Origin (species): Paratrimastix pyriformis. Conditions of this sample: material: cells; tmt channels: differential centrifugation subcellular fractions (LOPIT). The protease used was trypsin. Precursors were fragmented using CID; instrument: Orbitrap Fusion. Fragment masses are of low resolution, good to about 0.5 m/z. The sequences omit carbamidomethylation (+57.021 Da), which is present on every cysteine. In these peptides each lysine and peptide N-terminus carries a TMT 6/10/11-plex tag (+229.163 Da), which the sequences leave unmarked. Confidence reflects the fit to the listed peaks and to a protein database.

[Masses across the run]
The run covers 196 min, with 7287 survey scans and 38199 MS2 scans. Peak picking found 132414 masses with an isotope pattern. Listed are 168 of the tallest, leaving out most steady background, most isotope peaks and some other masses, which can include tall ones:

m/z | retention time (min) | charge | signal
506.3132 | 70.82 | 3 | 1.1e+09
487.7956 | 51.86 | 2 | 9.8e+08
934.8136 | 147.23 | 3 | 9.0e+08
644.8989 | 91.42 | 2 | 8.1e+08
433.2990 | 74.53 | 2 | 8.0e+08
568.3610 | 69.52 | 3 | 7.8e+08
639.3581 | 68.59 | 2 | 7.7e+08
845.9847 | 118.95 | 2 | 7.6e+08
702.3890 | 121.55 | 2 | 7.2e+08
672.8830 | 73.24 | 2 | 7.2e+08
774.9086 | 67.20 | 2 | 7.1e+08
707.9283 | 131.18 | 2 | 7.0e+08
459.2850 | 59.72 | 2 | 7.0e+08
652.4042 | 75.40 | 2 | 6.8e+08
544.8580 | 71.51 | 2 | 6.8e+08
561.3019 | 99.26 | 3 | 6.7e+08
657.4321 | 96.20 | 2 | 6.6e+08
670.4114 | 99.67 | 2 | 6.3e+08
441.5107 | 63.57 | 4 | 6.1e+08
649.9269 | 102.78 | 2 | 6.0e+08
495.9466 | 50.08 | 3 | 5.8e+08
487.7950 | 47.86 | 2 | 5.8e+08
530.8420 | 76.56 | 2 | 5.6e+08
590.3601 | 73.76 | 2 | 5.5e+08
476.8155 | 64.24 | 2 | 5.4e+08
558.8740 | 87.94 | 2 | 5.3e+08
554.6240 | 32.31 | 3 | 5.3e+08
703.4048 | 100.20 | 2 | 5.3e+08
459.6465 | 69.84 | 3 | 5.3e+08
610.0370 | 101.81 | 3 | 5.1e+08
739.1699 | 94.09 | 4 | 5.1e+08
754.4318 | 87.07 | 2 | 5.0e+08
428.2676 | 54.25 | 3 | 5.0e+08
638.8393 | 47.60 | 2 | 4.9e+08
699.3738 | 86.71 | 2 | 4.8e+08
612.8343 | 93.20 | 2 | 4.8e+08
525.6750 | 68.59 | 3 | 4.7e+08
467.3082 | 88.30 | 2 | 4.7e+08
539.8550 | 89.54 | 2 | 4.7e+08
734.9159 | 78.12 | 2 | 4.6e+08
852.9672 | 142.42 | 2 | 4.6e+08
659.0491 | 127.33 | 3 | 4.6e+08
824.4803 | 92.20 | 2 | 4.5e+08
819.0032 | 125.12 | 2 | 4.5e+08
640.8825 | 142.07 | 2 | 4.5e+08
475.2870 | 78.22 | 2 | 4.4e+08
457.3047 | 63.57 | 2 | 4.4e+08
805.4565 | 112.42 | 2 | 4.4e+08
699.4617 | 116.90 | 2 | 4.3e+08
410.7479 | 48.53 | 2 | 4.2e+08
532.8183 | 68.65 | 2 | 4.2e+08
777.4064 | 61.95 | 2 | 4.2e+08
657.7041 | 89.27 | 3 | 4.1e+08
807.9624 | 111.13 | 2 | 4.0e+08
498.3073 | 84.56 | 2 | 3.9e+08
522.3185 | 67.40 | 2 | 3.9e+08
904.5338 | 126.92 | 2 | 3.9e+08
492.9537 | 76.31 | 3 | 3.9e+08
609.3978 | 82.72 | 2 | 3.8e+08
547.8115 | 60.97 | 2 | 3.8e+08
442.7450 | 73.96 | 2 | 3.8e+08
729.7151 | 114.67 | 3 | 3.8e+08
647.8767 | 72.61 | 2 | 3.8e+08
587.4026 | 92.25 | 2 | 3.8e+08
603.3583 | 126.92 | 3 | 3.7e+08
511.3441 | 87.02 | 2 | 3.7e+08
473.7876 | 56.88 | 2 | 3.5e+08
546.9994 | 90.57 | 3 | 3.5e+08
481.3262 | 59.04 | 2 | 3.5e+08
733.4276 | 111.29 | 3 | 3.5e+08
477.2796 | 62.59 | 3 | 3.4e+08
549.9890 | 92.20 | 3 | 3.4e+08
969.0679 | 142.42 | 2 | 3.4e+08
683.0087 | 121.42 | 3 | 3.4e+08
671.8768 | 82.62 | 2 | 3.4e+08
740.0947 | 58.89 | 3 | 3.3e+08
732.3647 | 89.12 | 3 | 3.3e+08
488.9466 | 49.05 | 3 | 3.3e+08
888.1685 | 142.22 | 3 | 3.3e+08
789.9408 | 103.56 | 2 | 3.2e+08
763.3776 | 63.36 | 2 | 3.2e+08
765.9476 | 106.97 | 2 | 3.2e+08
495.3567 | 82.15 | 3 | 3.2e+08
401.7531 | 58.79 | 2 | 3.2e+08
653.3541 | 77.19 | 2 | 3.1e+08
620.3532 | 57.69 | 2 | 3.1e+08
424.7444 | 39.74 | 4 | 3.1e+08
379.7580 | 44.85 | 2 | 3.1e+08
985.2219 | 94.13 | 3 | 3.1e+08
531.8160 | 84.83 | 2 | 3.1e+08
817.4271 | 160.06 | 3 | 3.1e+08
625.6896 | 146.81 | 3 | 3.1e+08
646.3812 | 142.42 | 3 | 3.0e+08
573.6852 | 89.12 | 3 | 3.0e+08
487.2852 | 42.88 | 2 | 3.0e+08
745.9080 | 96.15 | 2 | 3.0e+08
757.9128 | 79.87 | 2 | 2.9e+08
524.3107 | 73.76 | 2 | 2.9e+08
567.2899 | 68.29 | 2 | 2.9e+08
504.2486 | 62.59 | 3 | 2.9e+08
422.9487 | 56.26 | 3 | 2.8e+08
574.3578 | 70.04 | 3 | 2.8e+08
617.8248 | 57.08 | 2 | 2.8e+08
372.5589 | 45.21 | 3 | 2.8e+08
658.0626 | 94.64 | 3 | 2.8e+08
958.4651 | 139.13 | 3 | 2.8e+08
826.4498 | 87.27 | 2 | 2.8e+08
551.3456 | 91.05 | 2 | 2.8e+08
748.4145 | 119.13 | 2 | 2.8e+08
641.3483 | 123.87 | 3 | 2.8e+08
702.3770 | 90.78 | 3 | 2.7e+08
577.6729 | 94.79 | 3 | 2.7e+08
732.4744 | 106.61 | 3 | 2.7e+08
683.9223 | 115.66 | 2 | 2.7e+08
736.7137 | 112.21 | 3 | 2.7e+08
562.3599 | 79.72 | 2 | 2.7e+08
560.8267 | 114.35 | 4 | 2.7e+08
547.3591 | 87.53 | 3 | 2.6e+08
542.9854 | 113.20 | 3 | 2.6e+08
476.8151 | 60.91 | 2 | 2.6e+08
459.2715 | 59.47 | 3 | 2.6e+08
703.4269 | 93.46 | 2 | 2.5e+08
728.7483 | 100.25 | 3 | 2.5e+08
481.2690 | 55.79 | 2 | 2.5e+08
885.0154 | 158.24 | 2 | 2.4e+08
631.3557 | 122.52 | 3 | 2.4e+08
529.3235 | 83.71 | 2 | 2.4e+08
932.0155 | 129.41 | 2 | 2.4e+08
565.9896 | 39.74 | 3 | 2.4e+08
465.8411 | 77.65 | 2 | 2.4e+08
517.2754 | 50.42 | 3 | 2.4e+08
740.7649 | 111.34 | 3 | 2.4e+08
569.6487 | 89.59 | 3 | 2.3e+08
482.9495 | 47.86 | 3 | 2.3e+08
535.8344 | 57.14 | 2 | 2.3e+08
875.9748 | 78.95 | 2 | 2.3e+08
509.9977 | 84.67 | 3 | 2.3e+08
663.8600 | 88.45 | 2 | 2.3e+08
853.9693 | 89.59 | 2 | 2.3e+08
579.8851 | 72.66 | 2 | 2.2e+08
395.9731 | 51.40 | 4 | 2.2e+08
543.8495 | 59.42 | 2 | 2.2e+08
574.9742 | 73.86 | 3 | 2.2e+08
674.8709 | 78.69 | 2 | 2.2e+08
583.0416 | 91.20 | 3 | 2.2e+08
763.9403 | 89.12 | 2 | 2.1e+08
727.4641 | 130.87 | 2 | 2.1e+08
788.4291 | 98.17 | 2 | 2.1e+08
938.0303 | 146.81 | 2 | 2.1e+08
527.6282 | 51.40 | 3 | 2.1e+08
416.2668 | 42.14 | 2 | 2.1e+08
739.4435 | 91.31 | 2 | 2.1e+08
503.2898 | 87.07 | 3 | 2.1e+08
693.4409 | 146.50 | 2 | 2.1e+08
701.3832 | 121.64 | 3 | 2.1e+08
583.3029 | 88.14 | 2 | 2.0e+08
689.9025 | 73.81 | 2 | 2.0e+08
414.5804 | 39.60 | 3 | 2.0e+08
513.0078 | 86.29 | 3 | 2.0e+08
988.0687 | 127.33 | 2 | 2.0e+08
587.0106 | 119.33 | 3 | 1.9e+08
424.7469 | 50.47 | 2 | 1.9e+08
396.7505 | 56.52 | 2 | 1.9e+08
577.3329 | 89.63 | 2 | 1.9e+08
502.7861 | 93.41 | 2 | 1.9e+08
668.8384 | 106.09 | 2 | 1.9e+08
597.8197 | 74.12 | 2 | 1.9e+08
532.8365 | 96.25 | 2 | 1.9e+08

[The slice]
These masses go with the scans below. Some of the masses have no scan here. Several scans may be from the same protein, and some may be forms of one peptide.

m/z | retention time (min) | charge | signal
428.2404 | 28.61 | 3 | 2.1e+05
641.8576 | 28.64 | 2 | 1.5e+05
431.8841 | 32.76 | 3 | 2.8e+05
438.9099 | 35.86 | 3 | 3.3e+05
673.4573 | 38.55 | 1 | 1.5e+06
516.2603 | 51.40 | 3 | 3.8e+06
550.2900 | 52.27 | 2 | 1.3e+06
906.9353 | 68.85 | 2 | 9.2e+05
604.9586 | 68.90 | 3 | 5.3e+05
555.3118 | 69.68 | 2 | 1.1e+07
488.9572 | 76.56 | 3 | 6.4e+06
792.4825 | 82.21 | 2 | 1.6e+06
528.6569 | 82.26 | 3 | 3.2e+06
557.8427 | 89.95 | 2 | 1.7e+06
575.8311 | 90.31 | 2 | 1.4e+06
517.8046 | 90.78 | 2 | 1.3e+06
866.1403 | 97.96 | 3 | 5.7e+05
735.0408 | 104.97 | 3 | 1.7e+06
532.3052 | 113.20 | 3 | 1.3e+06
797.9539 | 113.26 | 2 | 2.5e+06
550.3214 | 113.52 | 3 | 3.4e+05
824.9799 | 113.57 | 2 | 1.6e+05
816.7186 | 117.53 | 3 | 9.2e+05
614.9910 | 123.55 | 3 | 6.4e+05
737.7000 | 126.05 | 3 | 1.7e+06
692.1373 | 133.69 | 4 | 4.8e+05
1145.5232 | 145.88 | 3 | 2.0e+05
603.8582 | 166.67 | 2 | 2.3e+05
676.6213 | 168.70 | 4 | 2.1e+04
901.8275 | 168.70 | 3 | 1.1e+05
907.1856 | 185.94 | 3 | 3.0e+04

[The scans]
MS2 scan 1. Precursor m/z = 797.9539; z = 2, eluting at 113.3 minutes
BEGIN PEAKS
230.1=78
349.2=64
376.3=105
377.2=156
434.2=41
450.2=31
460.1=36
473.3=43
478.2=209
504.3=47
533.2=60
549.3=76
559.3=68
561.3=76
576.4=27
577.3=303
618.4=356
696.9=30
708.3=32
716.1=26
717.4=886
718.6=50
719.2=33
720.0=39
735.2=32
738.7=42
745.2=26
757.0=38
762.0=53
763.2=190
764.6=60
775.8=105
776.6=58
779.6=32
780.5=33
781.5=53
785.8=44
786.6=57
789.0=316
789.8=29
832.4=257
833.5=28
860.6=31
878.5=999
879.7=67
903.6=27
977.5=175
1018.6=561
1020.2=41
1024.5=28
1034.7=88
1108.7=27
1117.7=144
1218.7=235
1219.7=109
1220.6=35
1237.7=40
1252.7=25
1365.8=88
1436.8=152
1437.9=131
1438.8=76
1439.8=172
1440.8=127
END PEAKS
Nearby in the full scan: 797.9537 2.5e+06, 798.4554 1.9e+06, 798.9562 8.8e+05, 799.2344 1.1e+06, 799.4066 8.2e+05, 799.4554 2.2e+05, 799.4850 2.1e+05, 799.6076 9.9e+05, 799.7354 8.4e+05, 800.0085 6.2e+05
Identified fragments: y1 at 376.3; y2 at 504.3; y3 at 561.3; y4 at 618.4; y5 at 717.4; y6 at 832.4; y7 at 1018.6; y8 at 1117.7; y9 at 1218.7; b1 at 377.2; b2 at 478.2; b3 at 577.3; b4 at 763.2; b5 at 878.5; b6 at 977.5; b7 at 1034.7; b5-H2O at 860.6; a1 at 349.2; a2 at 450.2; a3 at 549.3; parent-H2O 2+ at 789.0; y6 isotope at 833.5
Shortlist:
1. FTVWDVGGQK	99%

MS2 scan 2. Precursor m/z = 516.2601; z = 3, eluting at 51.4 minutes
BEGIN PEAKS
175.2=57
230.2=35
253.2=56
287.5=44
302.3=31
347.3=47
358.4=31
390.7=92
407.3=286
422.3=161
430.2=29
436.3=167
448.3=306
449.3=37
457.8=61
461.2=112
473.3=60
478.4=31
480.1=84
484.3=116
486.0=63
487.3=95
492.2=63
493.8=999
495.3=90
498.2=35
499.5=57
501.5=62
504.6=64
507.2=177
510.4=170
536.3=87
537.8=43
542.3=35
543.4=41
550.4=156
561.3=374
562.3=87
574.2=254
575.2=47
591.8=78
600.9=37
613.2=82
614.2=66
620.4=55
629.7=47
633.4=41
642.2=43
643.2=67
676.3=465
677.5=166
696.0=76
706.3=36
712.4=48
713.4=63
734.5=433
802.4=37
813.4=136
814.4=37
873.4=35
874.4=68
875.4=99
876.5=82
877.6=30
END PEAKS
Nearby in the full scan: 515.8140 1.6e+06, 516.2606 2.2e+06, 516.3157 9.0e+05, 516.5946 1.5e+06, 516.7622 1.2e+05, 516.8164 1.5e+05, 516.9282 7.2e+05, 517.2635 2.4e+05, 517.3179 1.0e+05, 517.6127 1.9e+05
Identified fragments: y1 at 175.2; y3 at 347.3; y4 at 448.3; y5 at 561.3; y6 at 676.3; y7 at 813.4; y7 2+ at 407.3; y8 2+ at 487.3; b2 at 461.2; b3 at 574.2; b4 at 734.5; b5 2+ at 436.3; b6 2+ at 493.8; b7 2+ at 550.4; b8 2+ at 600.9; y4-H2O at 430.2; parent-H2O 3+ at 510.4; y4 isotope at 449.3; y5 isotope at 562.3; b3 isotope at 575.2; y7 isotope at 814.4
Shortlist:
1. CALCHDITTAR	99%

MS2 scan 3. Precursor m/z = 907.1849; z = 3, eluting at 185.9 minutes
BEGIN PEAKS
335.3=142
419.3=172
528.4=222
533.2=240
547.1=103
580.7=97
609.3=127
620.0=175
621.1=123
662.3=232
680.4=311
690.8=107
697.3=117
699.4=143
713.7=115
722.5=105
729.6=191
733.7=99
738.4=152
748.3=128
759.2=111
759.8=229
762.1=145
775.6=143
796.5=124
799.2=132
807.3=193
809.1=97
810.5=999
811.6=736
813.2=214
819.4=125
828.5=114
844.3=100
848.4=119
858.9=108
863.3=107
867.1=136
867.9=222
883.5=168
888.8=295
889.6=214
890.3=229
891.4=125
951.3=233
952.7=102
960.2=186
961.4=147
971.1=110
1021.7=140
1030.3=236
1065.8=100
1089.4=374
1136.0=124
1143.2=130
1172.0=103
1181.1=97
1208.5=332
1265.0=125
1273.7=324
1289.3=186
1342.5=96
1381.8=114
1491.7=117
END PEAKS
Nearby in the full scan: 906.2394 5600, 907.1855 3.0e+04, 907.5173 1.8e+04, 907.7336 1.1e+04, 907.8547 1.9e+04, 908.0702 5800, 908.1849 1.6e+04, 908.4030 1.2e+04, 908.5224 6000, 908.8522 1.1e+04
Identified fragments: y3 at 419.3; y5 at 662.3; y9 at 1089.4; y16 2+ at 809.1; y17 2+ at 858.9; b5 at 697.3; b6 at 810.5; b13 2+ at 680.4; b15 2+ at 759.8; b19-H2O 2+ at 971.1
Shortlist:
1. LVAALLPPVGGAAASLEAQVDQLMR	99%

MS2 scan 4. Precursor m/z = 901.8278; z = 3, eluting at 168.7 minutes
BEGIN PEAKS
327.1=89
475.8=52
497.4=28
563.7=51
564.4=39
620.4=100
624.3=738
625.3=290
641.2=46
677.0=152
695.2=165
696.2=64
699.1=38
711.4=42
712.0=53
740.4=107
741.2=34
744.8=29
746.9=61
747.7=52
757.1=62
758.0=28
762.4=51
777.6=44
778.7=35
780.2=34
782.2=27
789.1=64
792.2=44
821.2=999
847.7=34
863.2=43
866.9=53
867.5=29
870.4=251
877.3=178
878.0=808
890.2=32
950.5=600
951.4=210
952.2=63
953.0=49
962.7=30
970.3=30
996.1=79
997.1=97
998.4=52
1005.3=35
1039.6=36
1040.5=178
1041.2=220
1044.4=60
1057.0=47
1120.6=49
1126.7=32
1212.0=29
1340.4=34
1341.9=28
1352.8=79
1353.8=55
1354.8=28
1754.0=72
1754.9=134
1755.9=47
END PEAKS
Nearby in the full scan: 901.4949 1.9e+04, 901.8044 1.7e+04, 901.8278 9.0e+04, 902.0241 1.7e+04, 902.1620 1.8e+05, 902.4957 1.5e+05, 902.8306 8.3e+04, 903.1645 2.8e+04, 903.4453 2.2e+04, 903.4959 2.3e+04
Identified fragments: y6 at 624.3; y7 at 695.2; y10 at 950.5; y10 2+ at 475.8; y12 at 1120.6; b4 at 641.2; b5 at 740.4; b9 at 1126.7; b10 2+ at 620.4; b11 at 1352.8; b12 2+ at 757.1; b14 2+ at 821.2; b15 at 1754.0; b15 2+ at 877.3; b18 2+ at 1005.3; b19 2+ at 1040.5; b18-H2O 2+ at 996.1; y6 isotope at 625.3; y7 isotope at 696.2; b5 isotope at 741.2; y10 isotope at 951.4; b11 isotope at 1353.8
Shortlist:
1. AGWPVPAFALLCAGLPSAAPPPTGR	90%

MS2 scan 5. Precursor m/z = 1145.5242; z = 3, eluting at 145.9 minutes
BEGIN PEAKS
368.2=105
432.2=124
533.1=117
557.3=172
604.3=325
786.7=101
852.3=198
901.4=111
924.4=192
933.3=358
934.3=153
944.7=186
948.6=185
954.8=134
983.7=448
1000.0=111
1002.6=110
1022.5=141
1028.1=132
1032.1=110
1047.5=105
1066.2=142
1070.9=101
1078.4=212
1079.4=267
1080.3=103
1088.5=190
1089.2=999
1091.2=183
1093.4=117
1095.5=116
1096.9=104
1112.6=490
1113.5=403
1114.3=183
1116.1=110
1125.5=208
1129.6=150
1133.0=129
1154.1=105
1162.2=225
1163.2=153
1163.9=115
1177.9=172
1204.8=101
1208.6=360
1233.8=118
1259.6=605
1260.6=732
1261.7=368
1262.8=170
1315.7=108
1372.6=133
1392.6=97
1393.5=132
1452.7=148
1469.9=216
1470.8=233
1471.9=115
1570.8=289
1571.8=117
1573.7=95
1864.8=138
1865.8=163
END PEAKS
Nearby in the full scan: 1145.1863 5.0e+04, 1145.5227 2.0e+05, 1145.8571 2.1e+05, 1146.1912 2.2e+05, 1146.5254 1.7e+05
Identified fragments: no assignments
Shortlist: none found

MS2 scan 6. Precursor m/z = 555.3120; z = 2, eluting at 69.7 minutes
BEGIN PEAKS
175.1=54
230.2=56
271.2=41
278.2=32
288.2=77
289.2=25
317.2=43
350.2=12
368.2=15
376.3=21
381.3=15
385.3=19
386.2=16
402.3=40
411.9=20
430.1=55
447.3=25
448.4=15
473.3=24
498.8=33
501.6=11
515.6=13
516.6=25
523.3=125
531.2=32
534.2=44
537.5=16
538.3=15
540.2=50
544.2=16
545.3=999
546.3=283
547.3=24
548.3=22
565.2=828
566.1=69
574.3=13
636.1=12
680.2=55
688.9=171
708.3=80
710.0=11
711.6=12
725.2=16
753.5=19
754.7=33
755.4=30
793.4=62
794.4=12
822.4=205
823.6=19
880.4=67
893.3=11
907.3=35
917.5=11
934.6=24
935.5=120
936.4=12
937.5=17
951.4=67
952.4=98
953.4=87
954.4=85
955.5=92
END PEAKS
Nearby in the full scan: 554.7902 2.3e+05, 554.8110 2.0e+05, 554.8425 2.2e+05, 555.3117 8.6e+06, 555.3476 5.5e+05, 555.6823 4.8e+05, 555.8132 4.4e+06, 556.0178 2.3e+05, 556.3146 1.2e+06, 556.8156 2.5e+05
Identified fragments: y1 at 175.1; y2 at 288.2; y4 at 565.2; y6 at 793.4; b1 at 317.2; b2 at 430.1; b3 at 545.3; b4 at 708.3; b5 at 822.4; b6 at 935.5; y2-NH3 at 271.2; y4 isotope at 566.1; b6 isotope at 936.4
Shortlist:
1. SIDYNLR	99%

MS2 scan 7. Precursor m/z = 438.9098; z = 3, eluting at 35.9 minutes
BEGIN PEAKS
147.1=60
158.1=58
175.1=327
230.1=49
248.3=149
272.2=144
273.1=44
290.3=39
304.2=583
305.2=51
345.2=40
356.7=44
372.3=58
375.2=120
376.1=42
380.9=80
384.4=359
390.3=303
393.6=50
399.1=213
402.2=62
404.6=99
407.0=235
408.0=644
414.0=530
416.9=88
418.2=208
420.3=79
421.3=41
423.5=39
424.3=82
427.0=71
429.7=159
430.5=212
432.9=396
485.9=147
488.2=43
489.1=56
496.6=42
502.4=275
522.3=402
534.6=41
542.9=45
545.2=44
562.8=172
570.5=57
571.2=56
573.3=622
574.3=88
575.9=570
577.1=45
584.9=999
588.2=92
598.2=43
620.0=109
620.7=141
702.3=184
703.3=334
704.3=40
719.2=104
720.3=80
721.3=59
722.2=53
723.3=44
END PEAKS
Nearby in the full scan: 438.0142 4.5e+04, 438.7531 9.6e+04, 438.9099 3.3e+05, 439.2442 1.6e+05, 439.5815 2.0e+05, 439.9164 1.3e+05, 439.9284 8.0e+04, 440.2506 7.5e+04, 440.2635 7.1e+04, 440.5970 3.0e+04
Identified fragments: no assignments
Shortlist: unidentified

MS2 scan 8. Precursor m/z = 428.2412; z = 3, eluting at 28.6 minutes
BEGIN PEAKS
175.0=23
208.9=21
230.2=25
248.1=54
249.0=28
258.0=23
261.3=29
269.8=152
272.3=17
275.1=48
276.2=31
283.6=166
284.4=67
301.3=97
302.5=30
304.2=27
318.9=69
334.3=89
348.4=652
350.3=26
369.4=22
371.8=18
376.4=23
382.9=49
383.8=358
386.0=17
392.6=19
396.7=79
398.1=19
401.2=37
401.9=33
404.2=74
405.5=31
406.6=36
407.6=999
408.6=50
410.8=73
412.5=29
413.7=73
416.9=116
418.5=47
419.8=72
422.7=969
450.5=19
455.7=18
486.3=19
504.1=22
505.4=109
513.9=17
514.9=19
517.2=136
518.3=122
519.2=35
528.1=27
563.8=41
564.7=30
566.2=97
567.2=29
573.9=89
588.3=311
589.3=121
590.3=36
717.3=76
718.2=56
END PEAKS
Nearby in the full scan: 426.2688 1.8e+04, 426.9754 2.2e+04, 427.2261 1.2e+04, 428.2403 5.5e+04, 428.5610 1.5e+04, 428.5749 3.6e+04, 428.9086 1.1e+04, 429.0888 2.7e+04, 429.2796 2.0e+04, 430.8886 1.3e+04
Identified fragments: y1 at 175.0; y3 at 404.2; y4 at 517.2; y5 at 588.3; y6 at 717.3; b3 at 566.2; b3 2+ at 283.6; b4 2+ at 348.4; b5 2+ at 383.8; y2-H2O at 258.0; a2 at 401.2; b3 isotope at 567.2; y5 isotope at 589.3
Shortlist:
1. AQHEALQTR	90%

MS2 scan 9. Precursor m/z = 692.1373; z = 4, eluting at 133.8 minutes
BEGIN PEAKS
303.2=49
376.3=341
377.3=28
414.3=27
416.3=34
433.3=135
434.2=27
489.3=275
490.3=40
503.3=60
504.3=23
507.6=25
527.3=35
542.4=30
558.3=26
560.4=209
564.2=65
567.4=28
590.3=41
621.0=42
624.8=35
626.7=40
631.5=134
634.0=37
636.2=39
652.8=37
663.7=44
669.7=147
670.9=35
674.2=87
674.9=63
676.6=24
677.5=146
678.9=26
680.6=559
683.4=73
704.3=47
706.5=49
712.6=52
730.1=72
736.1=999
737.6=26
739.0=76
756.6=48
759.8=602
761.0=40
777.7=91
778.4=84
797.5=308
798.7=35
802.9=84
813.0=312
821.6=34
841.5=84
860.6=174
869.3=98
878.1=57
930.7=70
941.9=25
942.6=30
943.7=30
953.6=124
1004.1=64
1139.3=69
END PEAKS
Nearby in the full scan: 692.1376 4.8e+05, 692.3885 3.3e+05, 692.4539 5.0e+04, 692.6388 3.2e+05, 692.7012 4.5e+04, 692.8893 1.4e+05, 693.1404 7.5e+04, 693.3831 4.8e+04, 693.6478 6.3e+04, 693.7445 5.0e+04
Identified fragments: y1 at 376.3; y2 at 489.3; y3 at 560.4; y4 at 631.5; y11 2+ at 759.8; b12 2+ at 739.0; b13 2+ at 802.9; b15 2+ at 953.6; b16 2+ at 1004.1; b19 2+ at 1139.3; y3-H2O at 542.4; b11-H2O 2+ at 680.6; y6 or b14 2+ at 860.6; y1 isotope at 377.3; y2 isotope at 490.3
Shortlist:
1. GIPIHSVTVDEVQDWTQAALK	98%

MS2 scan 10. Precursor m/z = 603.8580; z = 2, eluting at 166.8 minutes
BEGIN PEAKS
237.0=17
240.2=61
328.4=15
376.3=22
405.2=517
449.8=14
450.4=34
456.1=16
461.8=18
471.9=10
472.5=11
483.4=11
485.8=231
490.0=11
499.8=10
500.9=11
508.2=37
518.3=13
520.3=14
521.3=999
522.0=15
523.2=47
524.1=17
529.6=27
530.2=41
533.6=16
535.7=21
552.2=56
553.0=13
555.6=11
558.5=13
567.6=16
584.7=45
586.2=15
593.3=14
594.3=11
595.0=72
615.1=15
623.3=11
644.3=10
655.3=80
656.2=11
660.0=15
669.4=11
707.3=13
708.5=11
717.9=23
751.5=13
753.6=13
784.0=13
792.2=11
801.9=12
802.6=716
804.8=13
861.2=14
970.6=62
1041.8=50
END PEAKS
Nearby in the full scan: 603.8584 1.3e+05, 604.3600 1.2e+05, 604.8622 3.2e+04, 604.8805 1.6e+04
Identified fragments: y4 at 405.2; y5 at 552.2; b5 at 655.3; b6 at 802.6; b8 at 970.6; b9 at 1041.8; parent-H2O 2+ at 595.0; y5 isotope at 553.0; b5 isotope at 656.2
Shortlist:
1. LLGAAFPAAF	99%

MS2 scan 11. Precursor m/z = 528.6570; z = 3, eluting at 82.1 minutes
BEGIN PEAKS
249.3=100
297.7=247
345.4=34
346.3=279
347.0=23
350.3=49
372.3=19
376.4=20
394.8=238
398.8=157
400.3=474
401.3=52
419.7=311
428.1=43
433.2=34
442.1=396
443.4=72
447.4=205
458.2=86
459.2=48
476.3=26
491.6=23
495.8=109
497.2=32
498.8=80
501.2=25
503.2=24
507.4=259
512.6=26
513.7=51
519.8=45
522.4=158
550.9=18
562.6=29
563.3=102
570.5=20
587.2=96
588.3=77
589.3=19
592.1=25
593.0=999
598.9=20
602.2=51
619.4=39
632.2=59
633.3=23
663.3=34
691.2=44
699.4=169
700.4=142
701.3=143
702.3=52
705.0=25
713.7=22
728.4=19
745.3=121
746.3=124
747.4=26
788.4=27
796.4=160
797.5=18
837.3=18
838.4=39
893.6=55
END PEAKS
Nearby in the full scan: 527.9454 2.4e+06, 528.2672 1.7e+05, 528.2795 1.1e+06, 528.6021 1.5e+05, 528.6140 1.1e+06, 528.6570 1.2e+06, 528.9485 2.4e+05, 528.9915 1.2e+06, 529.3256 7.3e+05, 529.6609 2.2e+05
Identified fragments: y3 at 602.2; y4 at 699.4; y5 at 796.4; y5 2+ at 398.8; y6 at 893.6; y6 2+ at 447.4; y7 2+ at 495.8; y9 2+ at 593.0; b2 at 400.3; b3 at 497.2; b3 2+ at 249.3; b4 2+ at 297.7; b5 2+ at 346.3; b6 at 788.4; b6 2+ at 394.8; b2 isotope at 401.3; y5 isotope at 797.5
Shortlist:
1. GIPPPPPPPEK	99%

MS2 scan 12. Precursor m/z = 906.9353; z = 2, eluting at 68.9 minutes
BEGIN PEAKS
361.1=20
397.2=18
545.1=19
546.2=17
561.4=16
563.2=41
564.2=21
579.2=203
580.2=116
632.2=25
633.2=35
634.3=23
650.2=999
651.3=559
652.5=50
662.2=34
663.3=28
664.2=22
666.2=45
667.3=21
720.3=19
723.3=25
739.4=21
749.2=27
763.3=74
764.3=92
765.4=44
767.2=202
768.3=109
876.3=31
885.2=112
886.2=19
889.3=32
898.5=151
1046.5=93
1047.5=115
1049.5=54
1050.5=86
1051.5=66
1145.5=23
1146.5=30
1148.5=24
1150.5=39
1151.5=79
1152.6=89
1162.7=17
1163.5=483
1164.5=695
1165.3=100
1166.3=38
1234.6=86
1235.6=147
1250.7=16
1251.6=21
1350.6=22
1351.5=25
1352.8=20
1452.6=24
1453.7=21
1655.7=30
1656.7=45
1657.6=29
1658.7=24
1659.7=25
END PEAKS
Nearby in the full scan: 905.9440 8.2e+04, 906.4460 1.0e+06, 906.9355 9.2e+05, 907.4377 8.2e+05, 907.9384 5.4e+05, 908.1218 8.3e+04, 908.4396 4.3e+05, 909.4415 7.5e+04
Identified fragments: y5 at 650.2; y9 at 1046.5; y11 at 1234.6; b3 at 579.2; b4 at 666.2; b5 at 767.2; b9 at 1163.5; y5-H2O at 632.2; y5-NH3 at 633.2; b5-H2O at 749.2; b9-H2O at 1145.5; a5 at 739.4; y5 isotope at 651.3; b4 isotope at 667.3; b5 isotope at 768.3
Shortlist:
1. SFDSTPPSDPSYQR	85%

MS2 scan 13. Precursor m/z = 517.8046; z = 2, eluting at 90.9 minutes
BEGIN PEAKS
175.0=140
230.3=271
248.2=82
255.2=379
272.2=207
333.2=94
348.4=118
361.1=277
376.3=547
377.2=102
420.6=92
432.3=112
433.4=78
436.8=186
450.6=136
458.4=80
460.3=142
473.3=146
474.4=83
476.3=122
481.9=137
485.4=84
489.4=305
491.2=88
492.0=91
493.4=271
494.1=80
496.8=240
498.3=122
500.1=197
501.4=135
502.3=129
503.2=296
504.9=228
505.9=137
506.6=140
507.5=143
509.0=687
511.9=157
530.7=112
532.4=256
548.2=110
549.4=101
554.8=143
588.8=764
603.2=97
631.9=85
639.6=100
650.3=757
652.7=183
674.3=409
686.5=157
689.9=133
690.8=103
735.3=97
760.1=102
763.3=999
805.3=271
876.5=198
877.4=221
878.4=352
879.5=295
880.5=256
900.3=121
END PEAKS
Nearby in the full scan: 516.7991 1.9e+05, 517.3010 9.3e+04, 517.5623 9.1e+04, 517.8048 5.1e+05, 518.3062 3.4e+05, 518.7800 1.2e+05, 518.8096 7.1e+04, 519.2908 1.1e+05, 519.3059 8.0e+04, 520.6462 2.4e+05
Identified fragments: y1 at 175.0; y2 at 272.2; y4 at 532.4; y5 at 603.2; y6 at 674.3; b1 at 361.1; b2 at 432.3; b3 at 503.2; b4 at 650.3; b5 at 763.3; a1 at 333.2; parent-H2O 2+ at 509.0
Shortlist:
1. MAAFIPR	99%

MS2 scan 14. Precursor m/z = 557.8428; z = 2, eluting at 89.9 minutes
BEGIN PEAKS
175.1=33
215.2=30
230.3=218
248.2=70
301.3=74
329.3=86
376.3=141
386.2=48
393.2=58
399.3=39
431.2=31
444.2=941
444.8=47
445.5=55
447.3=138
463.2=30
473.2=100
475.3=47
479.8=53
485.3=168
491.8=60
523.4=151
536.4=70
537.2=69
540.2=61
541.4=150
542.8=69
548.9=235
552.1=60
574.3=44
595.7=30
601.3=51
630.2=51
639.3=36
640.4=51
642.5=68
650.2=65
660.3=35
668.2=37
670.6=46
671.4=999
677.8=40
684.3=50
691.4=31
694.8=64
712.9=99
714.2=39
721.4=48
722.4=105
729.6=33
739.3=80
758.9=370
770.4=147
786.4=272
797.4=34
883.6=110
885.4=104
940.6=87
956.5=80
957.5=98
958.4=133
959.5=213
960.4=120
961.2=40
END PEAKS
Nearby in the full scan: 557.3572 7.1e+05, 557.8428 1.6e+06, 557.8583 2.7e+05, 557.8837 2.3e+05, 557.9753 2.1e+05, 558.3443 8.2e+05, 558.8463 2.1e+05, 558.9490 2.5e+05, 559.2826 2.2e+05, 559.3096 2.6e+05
Identified fragments: y1 at 175.1; y4 at 444.2; y7 at 729.6; y8 at 786.4; b1 at 329.3; b2 at 386.2; b3 at 485.3; b5 at 671.4; b6 at 770.4; b7 at 883.6; b8 at 940.6; y2-NH3 at 215.2; a1 at 301.3; parent-H2O 2+ at 548.9
Shortlist:
1. VGVADVLGR	99%

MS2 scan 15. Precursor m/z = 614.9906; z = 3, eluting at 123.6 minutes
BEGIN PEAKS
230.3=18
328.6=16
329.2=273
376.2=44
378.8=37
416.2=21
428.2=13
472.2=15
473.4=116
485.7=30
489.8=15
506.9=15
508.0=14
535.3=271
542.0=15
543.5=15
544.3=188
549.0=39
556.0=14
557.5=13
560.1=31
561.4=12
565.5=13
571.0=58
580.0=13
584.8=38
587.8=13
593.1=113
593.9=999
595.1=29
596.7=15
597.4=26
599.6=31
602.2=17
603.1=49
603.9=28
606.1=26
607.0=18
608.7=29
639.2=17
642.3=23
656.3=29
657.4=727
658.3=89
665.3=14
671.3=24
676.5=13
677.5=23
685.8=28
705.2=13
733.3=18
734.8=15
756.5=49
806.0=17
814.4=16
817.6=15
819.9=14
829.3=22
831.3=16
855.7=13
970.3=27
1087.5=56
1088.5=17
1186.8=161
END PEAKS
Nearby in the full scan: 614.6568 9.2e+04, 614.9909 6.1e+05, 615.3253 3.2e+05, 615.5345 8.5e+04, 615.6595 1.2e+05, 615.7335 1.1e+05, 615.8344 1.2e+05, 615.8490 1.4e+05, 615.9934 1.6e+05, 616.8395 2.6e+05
Identified fragments: no assignments
Shortlist: not identified

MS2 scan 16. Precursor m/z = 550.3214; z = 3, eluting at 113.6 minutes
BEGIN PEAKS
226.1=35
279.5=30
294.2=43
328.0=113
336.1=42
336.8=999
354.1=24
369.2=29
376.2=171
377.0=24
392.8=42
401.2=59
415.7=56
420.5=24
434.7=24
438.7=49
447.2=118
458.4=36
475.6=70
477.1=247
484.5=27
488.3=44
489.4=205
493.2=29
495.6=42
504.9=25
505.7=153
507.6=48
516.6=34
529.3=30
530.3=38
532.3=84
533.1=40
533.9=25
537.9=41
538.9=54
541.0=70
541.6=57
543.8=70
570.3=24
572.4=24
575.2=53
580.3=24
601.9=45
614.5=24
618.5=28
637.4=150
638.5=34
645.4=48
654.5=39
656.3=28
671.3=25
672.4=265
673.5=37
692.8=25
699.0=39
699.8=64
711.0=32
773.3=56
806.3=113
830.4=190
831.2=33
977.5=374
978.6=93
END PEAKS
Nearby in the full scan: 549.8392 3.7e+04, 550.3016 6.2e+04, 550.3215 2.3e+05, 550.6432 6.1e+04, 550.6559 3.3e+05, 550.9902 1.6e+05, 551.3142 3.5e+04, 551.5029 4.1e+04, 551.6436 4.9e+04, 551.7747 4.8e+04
Identified fragments: y1 at 376.2; y2 at 447.2; y4 at 672.4; y4 2+ at 336.8; y6 2+ at 438.7; y7 2+ at 488.3; b5 at 773.3; b6 at 830.4; b6 2+ at 415.7; b7 at 977.5; b7 2+ at 489.4; b10 2+ at 637.4; b4-H2O at 656.3; y4 isotope at 673.5; b6 isotope at 831.2; b7 isotope at 978.6
Shortlist:
1. LMEAVGFPQAK	99%

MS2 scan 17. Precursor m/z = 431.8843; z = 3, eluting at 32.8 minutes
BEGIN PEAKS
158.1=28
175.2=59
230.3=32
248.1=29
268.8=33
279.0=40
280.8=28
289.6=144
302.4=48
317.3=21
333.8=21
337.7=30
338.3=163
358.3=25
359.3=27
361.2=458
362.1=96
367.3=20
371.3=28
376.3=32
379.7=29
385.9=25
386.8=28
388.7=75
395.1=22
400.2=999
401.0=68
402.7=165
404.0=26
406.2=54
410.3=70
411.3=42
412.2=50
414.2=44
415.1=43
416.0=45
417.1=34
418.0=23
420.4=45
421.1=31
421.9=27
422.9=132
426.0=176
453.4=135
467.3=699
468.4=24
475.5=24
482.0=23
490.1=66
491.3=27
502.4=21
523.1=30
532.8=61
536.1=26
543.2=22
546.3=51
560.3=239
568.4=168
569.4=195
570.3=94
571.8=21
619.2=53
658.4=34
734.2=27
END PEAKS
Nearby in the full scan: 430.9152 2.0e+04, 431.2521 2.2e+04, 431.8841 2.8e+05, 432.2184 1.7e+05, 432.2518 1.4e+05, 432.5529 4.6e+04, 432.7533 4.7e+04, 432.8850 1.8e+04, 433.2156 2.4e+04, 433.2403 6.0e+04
Identified fragments: y1 at 175.2; y2 at 361.2; y3 at 490.1; y4 at 619.2; b1 at 317.3; b4 2+ at 338.3; b5 2+ at 402.7; b6 2+ at 467.3; b3 or b7 2+ at 560.3; parent-H2O 3+ at 426.0; y2 isotope at 362.1
Shortlist:
1. SSRDEEWR	90%

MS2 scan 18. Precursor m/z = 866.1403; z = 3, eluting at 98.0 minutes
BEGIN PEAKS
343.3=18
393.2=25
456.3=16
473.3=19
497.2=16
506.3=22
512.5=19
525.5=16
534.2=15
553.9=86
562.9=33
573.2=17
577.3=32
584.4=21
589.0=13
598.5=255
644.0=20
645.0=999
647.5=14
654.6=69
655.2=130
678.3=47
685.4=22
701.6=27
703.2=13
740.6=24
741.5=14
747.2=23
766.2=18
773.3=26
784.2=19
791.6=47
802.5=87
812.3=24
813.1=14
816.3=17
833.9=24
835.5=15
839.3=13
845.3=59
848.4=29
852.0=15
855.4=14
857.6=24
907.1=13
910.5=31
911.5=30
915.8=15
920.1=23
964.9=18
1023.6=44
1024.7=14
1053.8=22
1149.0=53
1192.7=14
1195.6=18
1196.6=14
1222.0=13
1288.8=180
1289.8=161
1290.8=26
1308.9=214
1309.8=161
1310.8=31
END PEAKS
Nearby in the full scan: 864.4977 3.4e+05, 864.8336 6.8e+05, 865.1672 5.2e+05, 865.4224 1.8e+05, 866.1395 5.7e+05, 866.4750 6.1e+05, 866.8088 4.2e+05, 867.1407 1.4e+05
Identified fragments: y10 at 1023.6; y13 at 1288.8; y13 2+ at 645.0; y14 2+ at 701.6; b12 2+ at 598.5; b13 at 1308.9; b13 2+ at 655.2; y10 isotope at 1024.7; y13 isotope at 1289.8; b13 isotope at 1309.8
Shortlist:
1. GASQAPAGPTGALPPAPAAPEVANVR	90%

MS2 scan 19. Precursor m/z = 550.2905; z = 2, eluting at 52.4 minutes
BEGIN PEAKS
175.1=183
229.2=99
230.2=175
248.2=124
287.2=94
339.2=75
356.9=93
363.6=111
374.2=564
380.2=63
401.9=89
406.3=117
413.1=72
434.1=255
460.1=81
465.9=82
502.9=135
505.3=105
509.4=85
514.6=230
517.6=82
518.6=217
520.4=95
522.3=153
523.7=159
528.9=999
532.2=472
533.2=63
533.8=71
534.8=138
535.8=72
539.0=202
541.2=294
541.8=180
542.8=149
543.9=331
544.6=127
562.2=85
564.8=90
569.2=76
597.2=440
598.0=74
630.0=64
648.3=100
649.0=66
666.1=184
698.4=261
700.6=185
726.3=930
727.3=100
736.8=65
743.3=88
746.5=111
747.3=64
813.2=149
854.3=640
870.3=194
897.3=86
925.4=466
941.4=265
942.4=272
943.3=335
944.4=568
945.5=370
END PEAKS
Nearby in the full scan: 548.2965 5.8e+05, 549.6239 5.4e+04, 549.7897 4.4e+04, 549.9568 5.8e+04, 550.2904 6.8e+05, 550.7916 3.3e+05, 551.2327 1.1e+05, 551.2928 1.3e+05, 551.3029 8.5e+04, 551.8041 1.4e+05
Identified fragments: y1 at 175.1; y3 at 374.2; y5 at 666.1; y6 at 813.2; b1 at 287.2; b2 at 434.1; b3 at 597.2; b4 at 726.3; b5 at 854.3; b6 at 925.4; a2 at 406.3; a3 at 569.2; parent-H2O 2+ at 541.2; b3 isotope at 598.0; b4 isotope at 727.3
Shortlist:
1. GFYEQAR	99%

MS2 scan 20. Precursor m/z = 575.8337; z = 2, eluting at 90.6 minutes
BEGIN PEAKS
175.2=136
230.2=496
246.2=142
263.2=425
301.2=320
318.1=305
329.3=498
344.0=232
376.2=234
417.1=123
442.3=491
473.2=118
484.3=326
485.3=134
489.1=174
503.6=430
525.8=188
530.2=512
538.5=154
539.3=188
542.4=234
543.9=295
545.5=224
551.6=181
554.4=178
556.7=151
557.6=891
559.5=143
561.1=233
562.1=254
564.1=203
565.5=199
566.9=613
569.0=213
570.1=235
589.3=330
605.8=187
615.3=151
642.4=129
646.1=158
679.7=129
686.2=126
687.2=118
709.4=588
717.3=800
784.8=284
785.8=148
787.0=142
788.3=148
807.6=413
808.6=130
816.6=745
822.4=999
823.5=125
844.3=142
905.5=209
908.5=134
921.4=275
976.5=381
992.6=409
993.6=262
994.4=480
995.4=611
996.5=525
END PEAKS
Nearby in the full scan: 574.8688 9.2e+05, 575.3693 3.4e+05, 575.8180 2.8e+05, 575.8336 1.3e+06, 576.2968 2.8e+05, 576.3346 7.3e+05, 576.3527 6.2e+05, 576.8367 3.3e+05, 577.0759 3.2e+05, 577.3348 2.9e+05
Identified fragments: y1 at 175.2; y4 at 562.1; y5 at 709.4; y6 at 822.4; b1 at 329.3; b2 at 442.3; b3 at 589.3; b4 at 717.3; b5 at 816.6; b6 at 976.5; y3-NH3 at 417.1; a1 at 301.2; parent-H2O 2+ at 566.9; y6 isotope at 823.5
Shortlist:
1. VLFQVCR	99%

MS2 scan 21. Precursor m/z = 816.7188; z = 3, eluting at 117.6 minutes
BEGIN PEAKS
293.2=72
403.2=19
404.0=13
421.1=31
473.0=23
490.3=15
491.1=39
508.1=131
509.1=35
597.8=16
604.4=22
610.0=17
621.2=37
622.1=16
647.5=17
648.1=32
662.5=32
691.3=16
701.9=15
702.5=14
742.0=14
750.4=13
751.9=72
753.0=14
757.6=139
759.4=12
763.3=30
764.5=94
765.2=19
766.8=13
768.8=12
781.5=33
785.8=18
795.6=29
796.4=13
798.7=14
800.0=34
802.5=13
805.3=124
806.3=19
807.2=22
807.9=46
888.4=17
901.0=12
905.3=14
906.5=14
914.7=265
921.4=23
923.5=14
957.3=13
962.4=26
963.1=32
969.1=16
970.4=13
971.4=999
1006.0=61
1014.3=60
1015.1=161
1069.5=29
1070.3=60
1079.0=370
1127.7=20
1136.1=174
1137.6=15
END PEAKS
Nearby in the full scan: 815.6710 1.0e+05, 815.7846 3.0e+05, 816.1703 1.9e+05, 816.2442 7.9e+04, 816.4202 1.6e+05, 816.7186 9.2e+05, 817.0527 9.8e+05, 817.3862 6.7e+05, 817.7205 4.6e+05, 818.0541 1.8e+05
Identified fragments: y2 at 293.2; y3 at 421.1; y4 at 508.1; y5 at 621.2; y6 at 807.2; y7 at 921.4; y13 2+ at 781.5; b10 2+ at 662.5; b12 2+ at 764.5; b14 2+ at 914.7; b15 2+ at 971.4; b16 2+ at 1014.3; b17 2+ at 1079.0; y4-NH3 at 491.1; b17-H2O 2+ at 1069.5; y4 isotope at 509.1; y5 isotope at 622.1
Shortlist:
1. CALQGQGLHEGFNWLSQNC	99%

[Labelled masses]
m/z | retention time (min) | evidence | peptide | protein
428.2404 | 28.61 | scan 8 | AQHEALQTR | Uncharacterized protein (A0ABQ8UX25)
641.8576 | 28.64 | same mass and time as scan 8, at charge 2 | AQHEALQTR | Uncharacterized protein (A0ABQ8UX25)
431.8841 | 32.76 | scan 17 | SSRDEEWR | Uncharacterized protein (A0ABQ8UY32)
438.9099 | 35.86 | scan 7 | unlabelled | -
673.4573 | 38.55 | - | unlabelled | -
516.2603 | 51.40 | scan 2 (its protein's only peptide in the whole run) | CALCHDITTAR | Ribose 5-phosphate isomerase B (A0ABQ8UER4) (rests on one peptide)
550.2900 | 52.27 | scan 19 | GFYEQAR | Lupus brain antigen (A0ABQ8UXD1)
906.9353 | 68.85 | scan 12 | SFDSTPPSDPSYQR | COMPASS component SPP1 (A0ABQ8UI68)
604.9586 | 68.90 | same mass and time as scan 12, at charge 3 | SFDSTPPSDPSYQR | COMPASS component SPP1 (A0ABQ8UI68)
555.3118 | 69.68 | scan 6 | SIDYNLR | COMPASS component SPP1 (A0ABQ8UI68)
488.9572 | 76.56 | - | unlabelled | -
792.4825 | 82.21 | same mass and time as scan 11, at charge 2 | GIPPPPPPPEK | COMPASS component SPP1 (A0ABQ8UI68)
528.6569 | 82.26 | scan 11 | GIPPPPPPPEK | COMPASS component SPP1 (A0ABQ8UI68)
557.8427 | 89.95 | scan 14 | VGVADVLGR | Lupus brain antigen (A0ABQ8UXD1)
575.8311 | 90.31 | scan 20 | VLFQVCR | Lupus brain antigen (A0ABQ8UXD1)
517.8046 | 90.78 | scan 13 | MAAFIPR | Lupus brain antigen (A0ABQ8UXD1)
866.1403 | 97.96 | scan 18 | GASQAPAGPTGALPPAPAAPEVANVR | Uncharacterized protein (A0ABQ8UY32)
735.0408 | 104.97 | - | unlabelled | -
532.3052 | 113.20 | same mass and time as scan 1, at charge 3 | FTVWDVGGQK | ADP-ribosylation factor 1 (A0ABQ8UMD0)
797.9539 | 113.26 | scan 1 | FTVWDVGGQK | ADP-ribosylation factor 1 (A0ABQ8UMD0)
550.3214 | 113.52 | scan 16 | LMEAVGFPQAK | Uncharacterized protein (A0ABQ8UX25)
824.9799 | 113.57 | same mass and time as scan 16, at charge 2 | LMEAVGFPQAK | Uncharacterized protein (A0ABQ8UX25)
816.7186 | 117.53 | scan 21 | CALQGQGLHEGFNWLSQNC | ADP-ribosylation factor 1 (A0ABQ8UMD0)
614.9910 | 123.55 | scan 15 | unlabelled | -
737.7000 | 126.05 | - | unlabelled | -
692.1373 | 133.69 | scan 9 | GIPIHSVTVDEVQDWTQAALK | Lupus brain antigen (A0ABQ8UXD1)
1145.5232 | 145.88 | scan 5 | unlabelled | -
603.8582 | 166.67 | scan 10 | LLGAAFPAAF | Lupus brain antigen (A0ABQ8UXD1)
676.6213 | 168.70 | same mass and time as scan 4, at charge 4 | AGWPVPAFALLCAGLPSAAPPPTGR | Lupus brain antigen (A0ABQ8UXD1)
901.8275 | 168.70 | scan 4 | AGWPVPAFALLCAGLPSAAPPPTGR | Lupus brain antigen (A0ABQ8UXD1)
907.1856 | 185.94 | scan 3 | LVAALLPPVGGAAASLEAQVDQLMR | Lupus brain antigen (A0ABQ8UXD1)

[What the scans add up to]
- Scans 1 and 21: 2 peptides of ADP-ribosylation factor 1 (PAPYR_5603, A0ABQ8UMD0). These scans cover residues 63-72 and 168-186 of its 186 residues.
- Scans 3, 4, 9, 10, 13, 14, 19 and 20: 8 peptides of Lupus brain antigen (PAPYR_366, A0ABQ8UXD1). These scans cover residues 837-864, 1220-1226, 1435-1484, 1704-1713, 1957-1963 and 2359-2367 of its 2636 residues.
- Scans 6, 11 and 12: 3 peptides of COMPASS component SPP1 (PAPYR_6242, A0ABQ8UI68). These scans cover residues 101-111, 267-273 and 470-483 of its 643 residues.
- Scans 8 and 16: 2 peptides of Uncharacterized protein (PAPYR_2376, A0ABQ8UX25). These scans cover residues 2483-2493 and 2497-2505 of its 2554 residues.
- Scans 17 and 18: 2 peptides of Uncharacterized protein (PAPYR_1132, A0ABQ8UY32). These scans cover residues 113-120 and 439-464 of its 610 residues.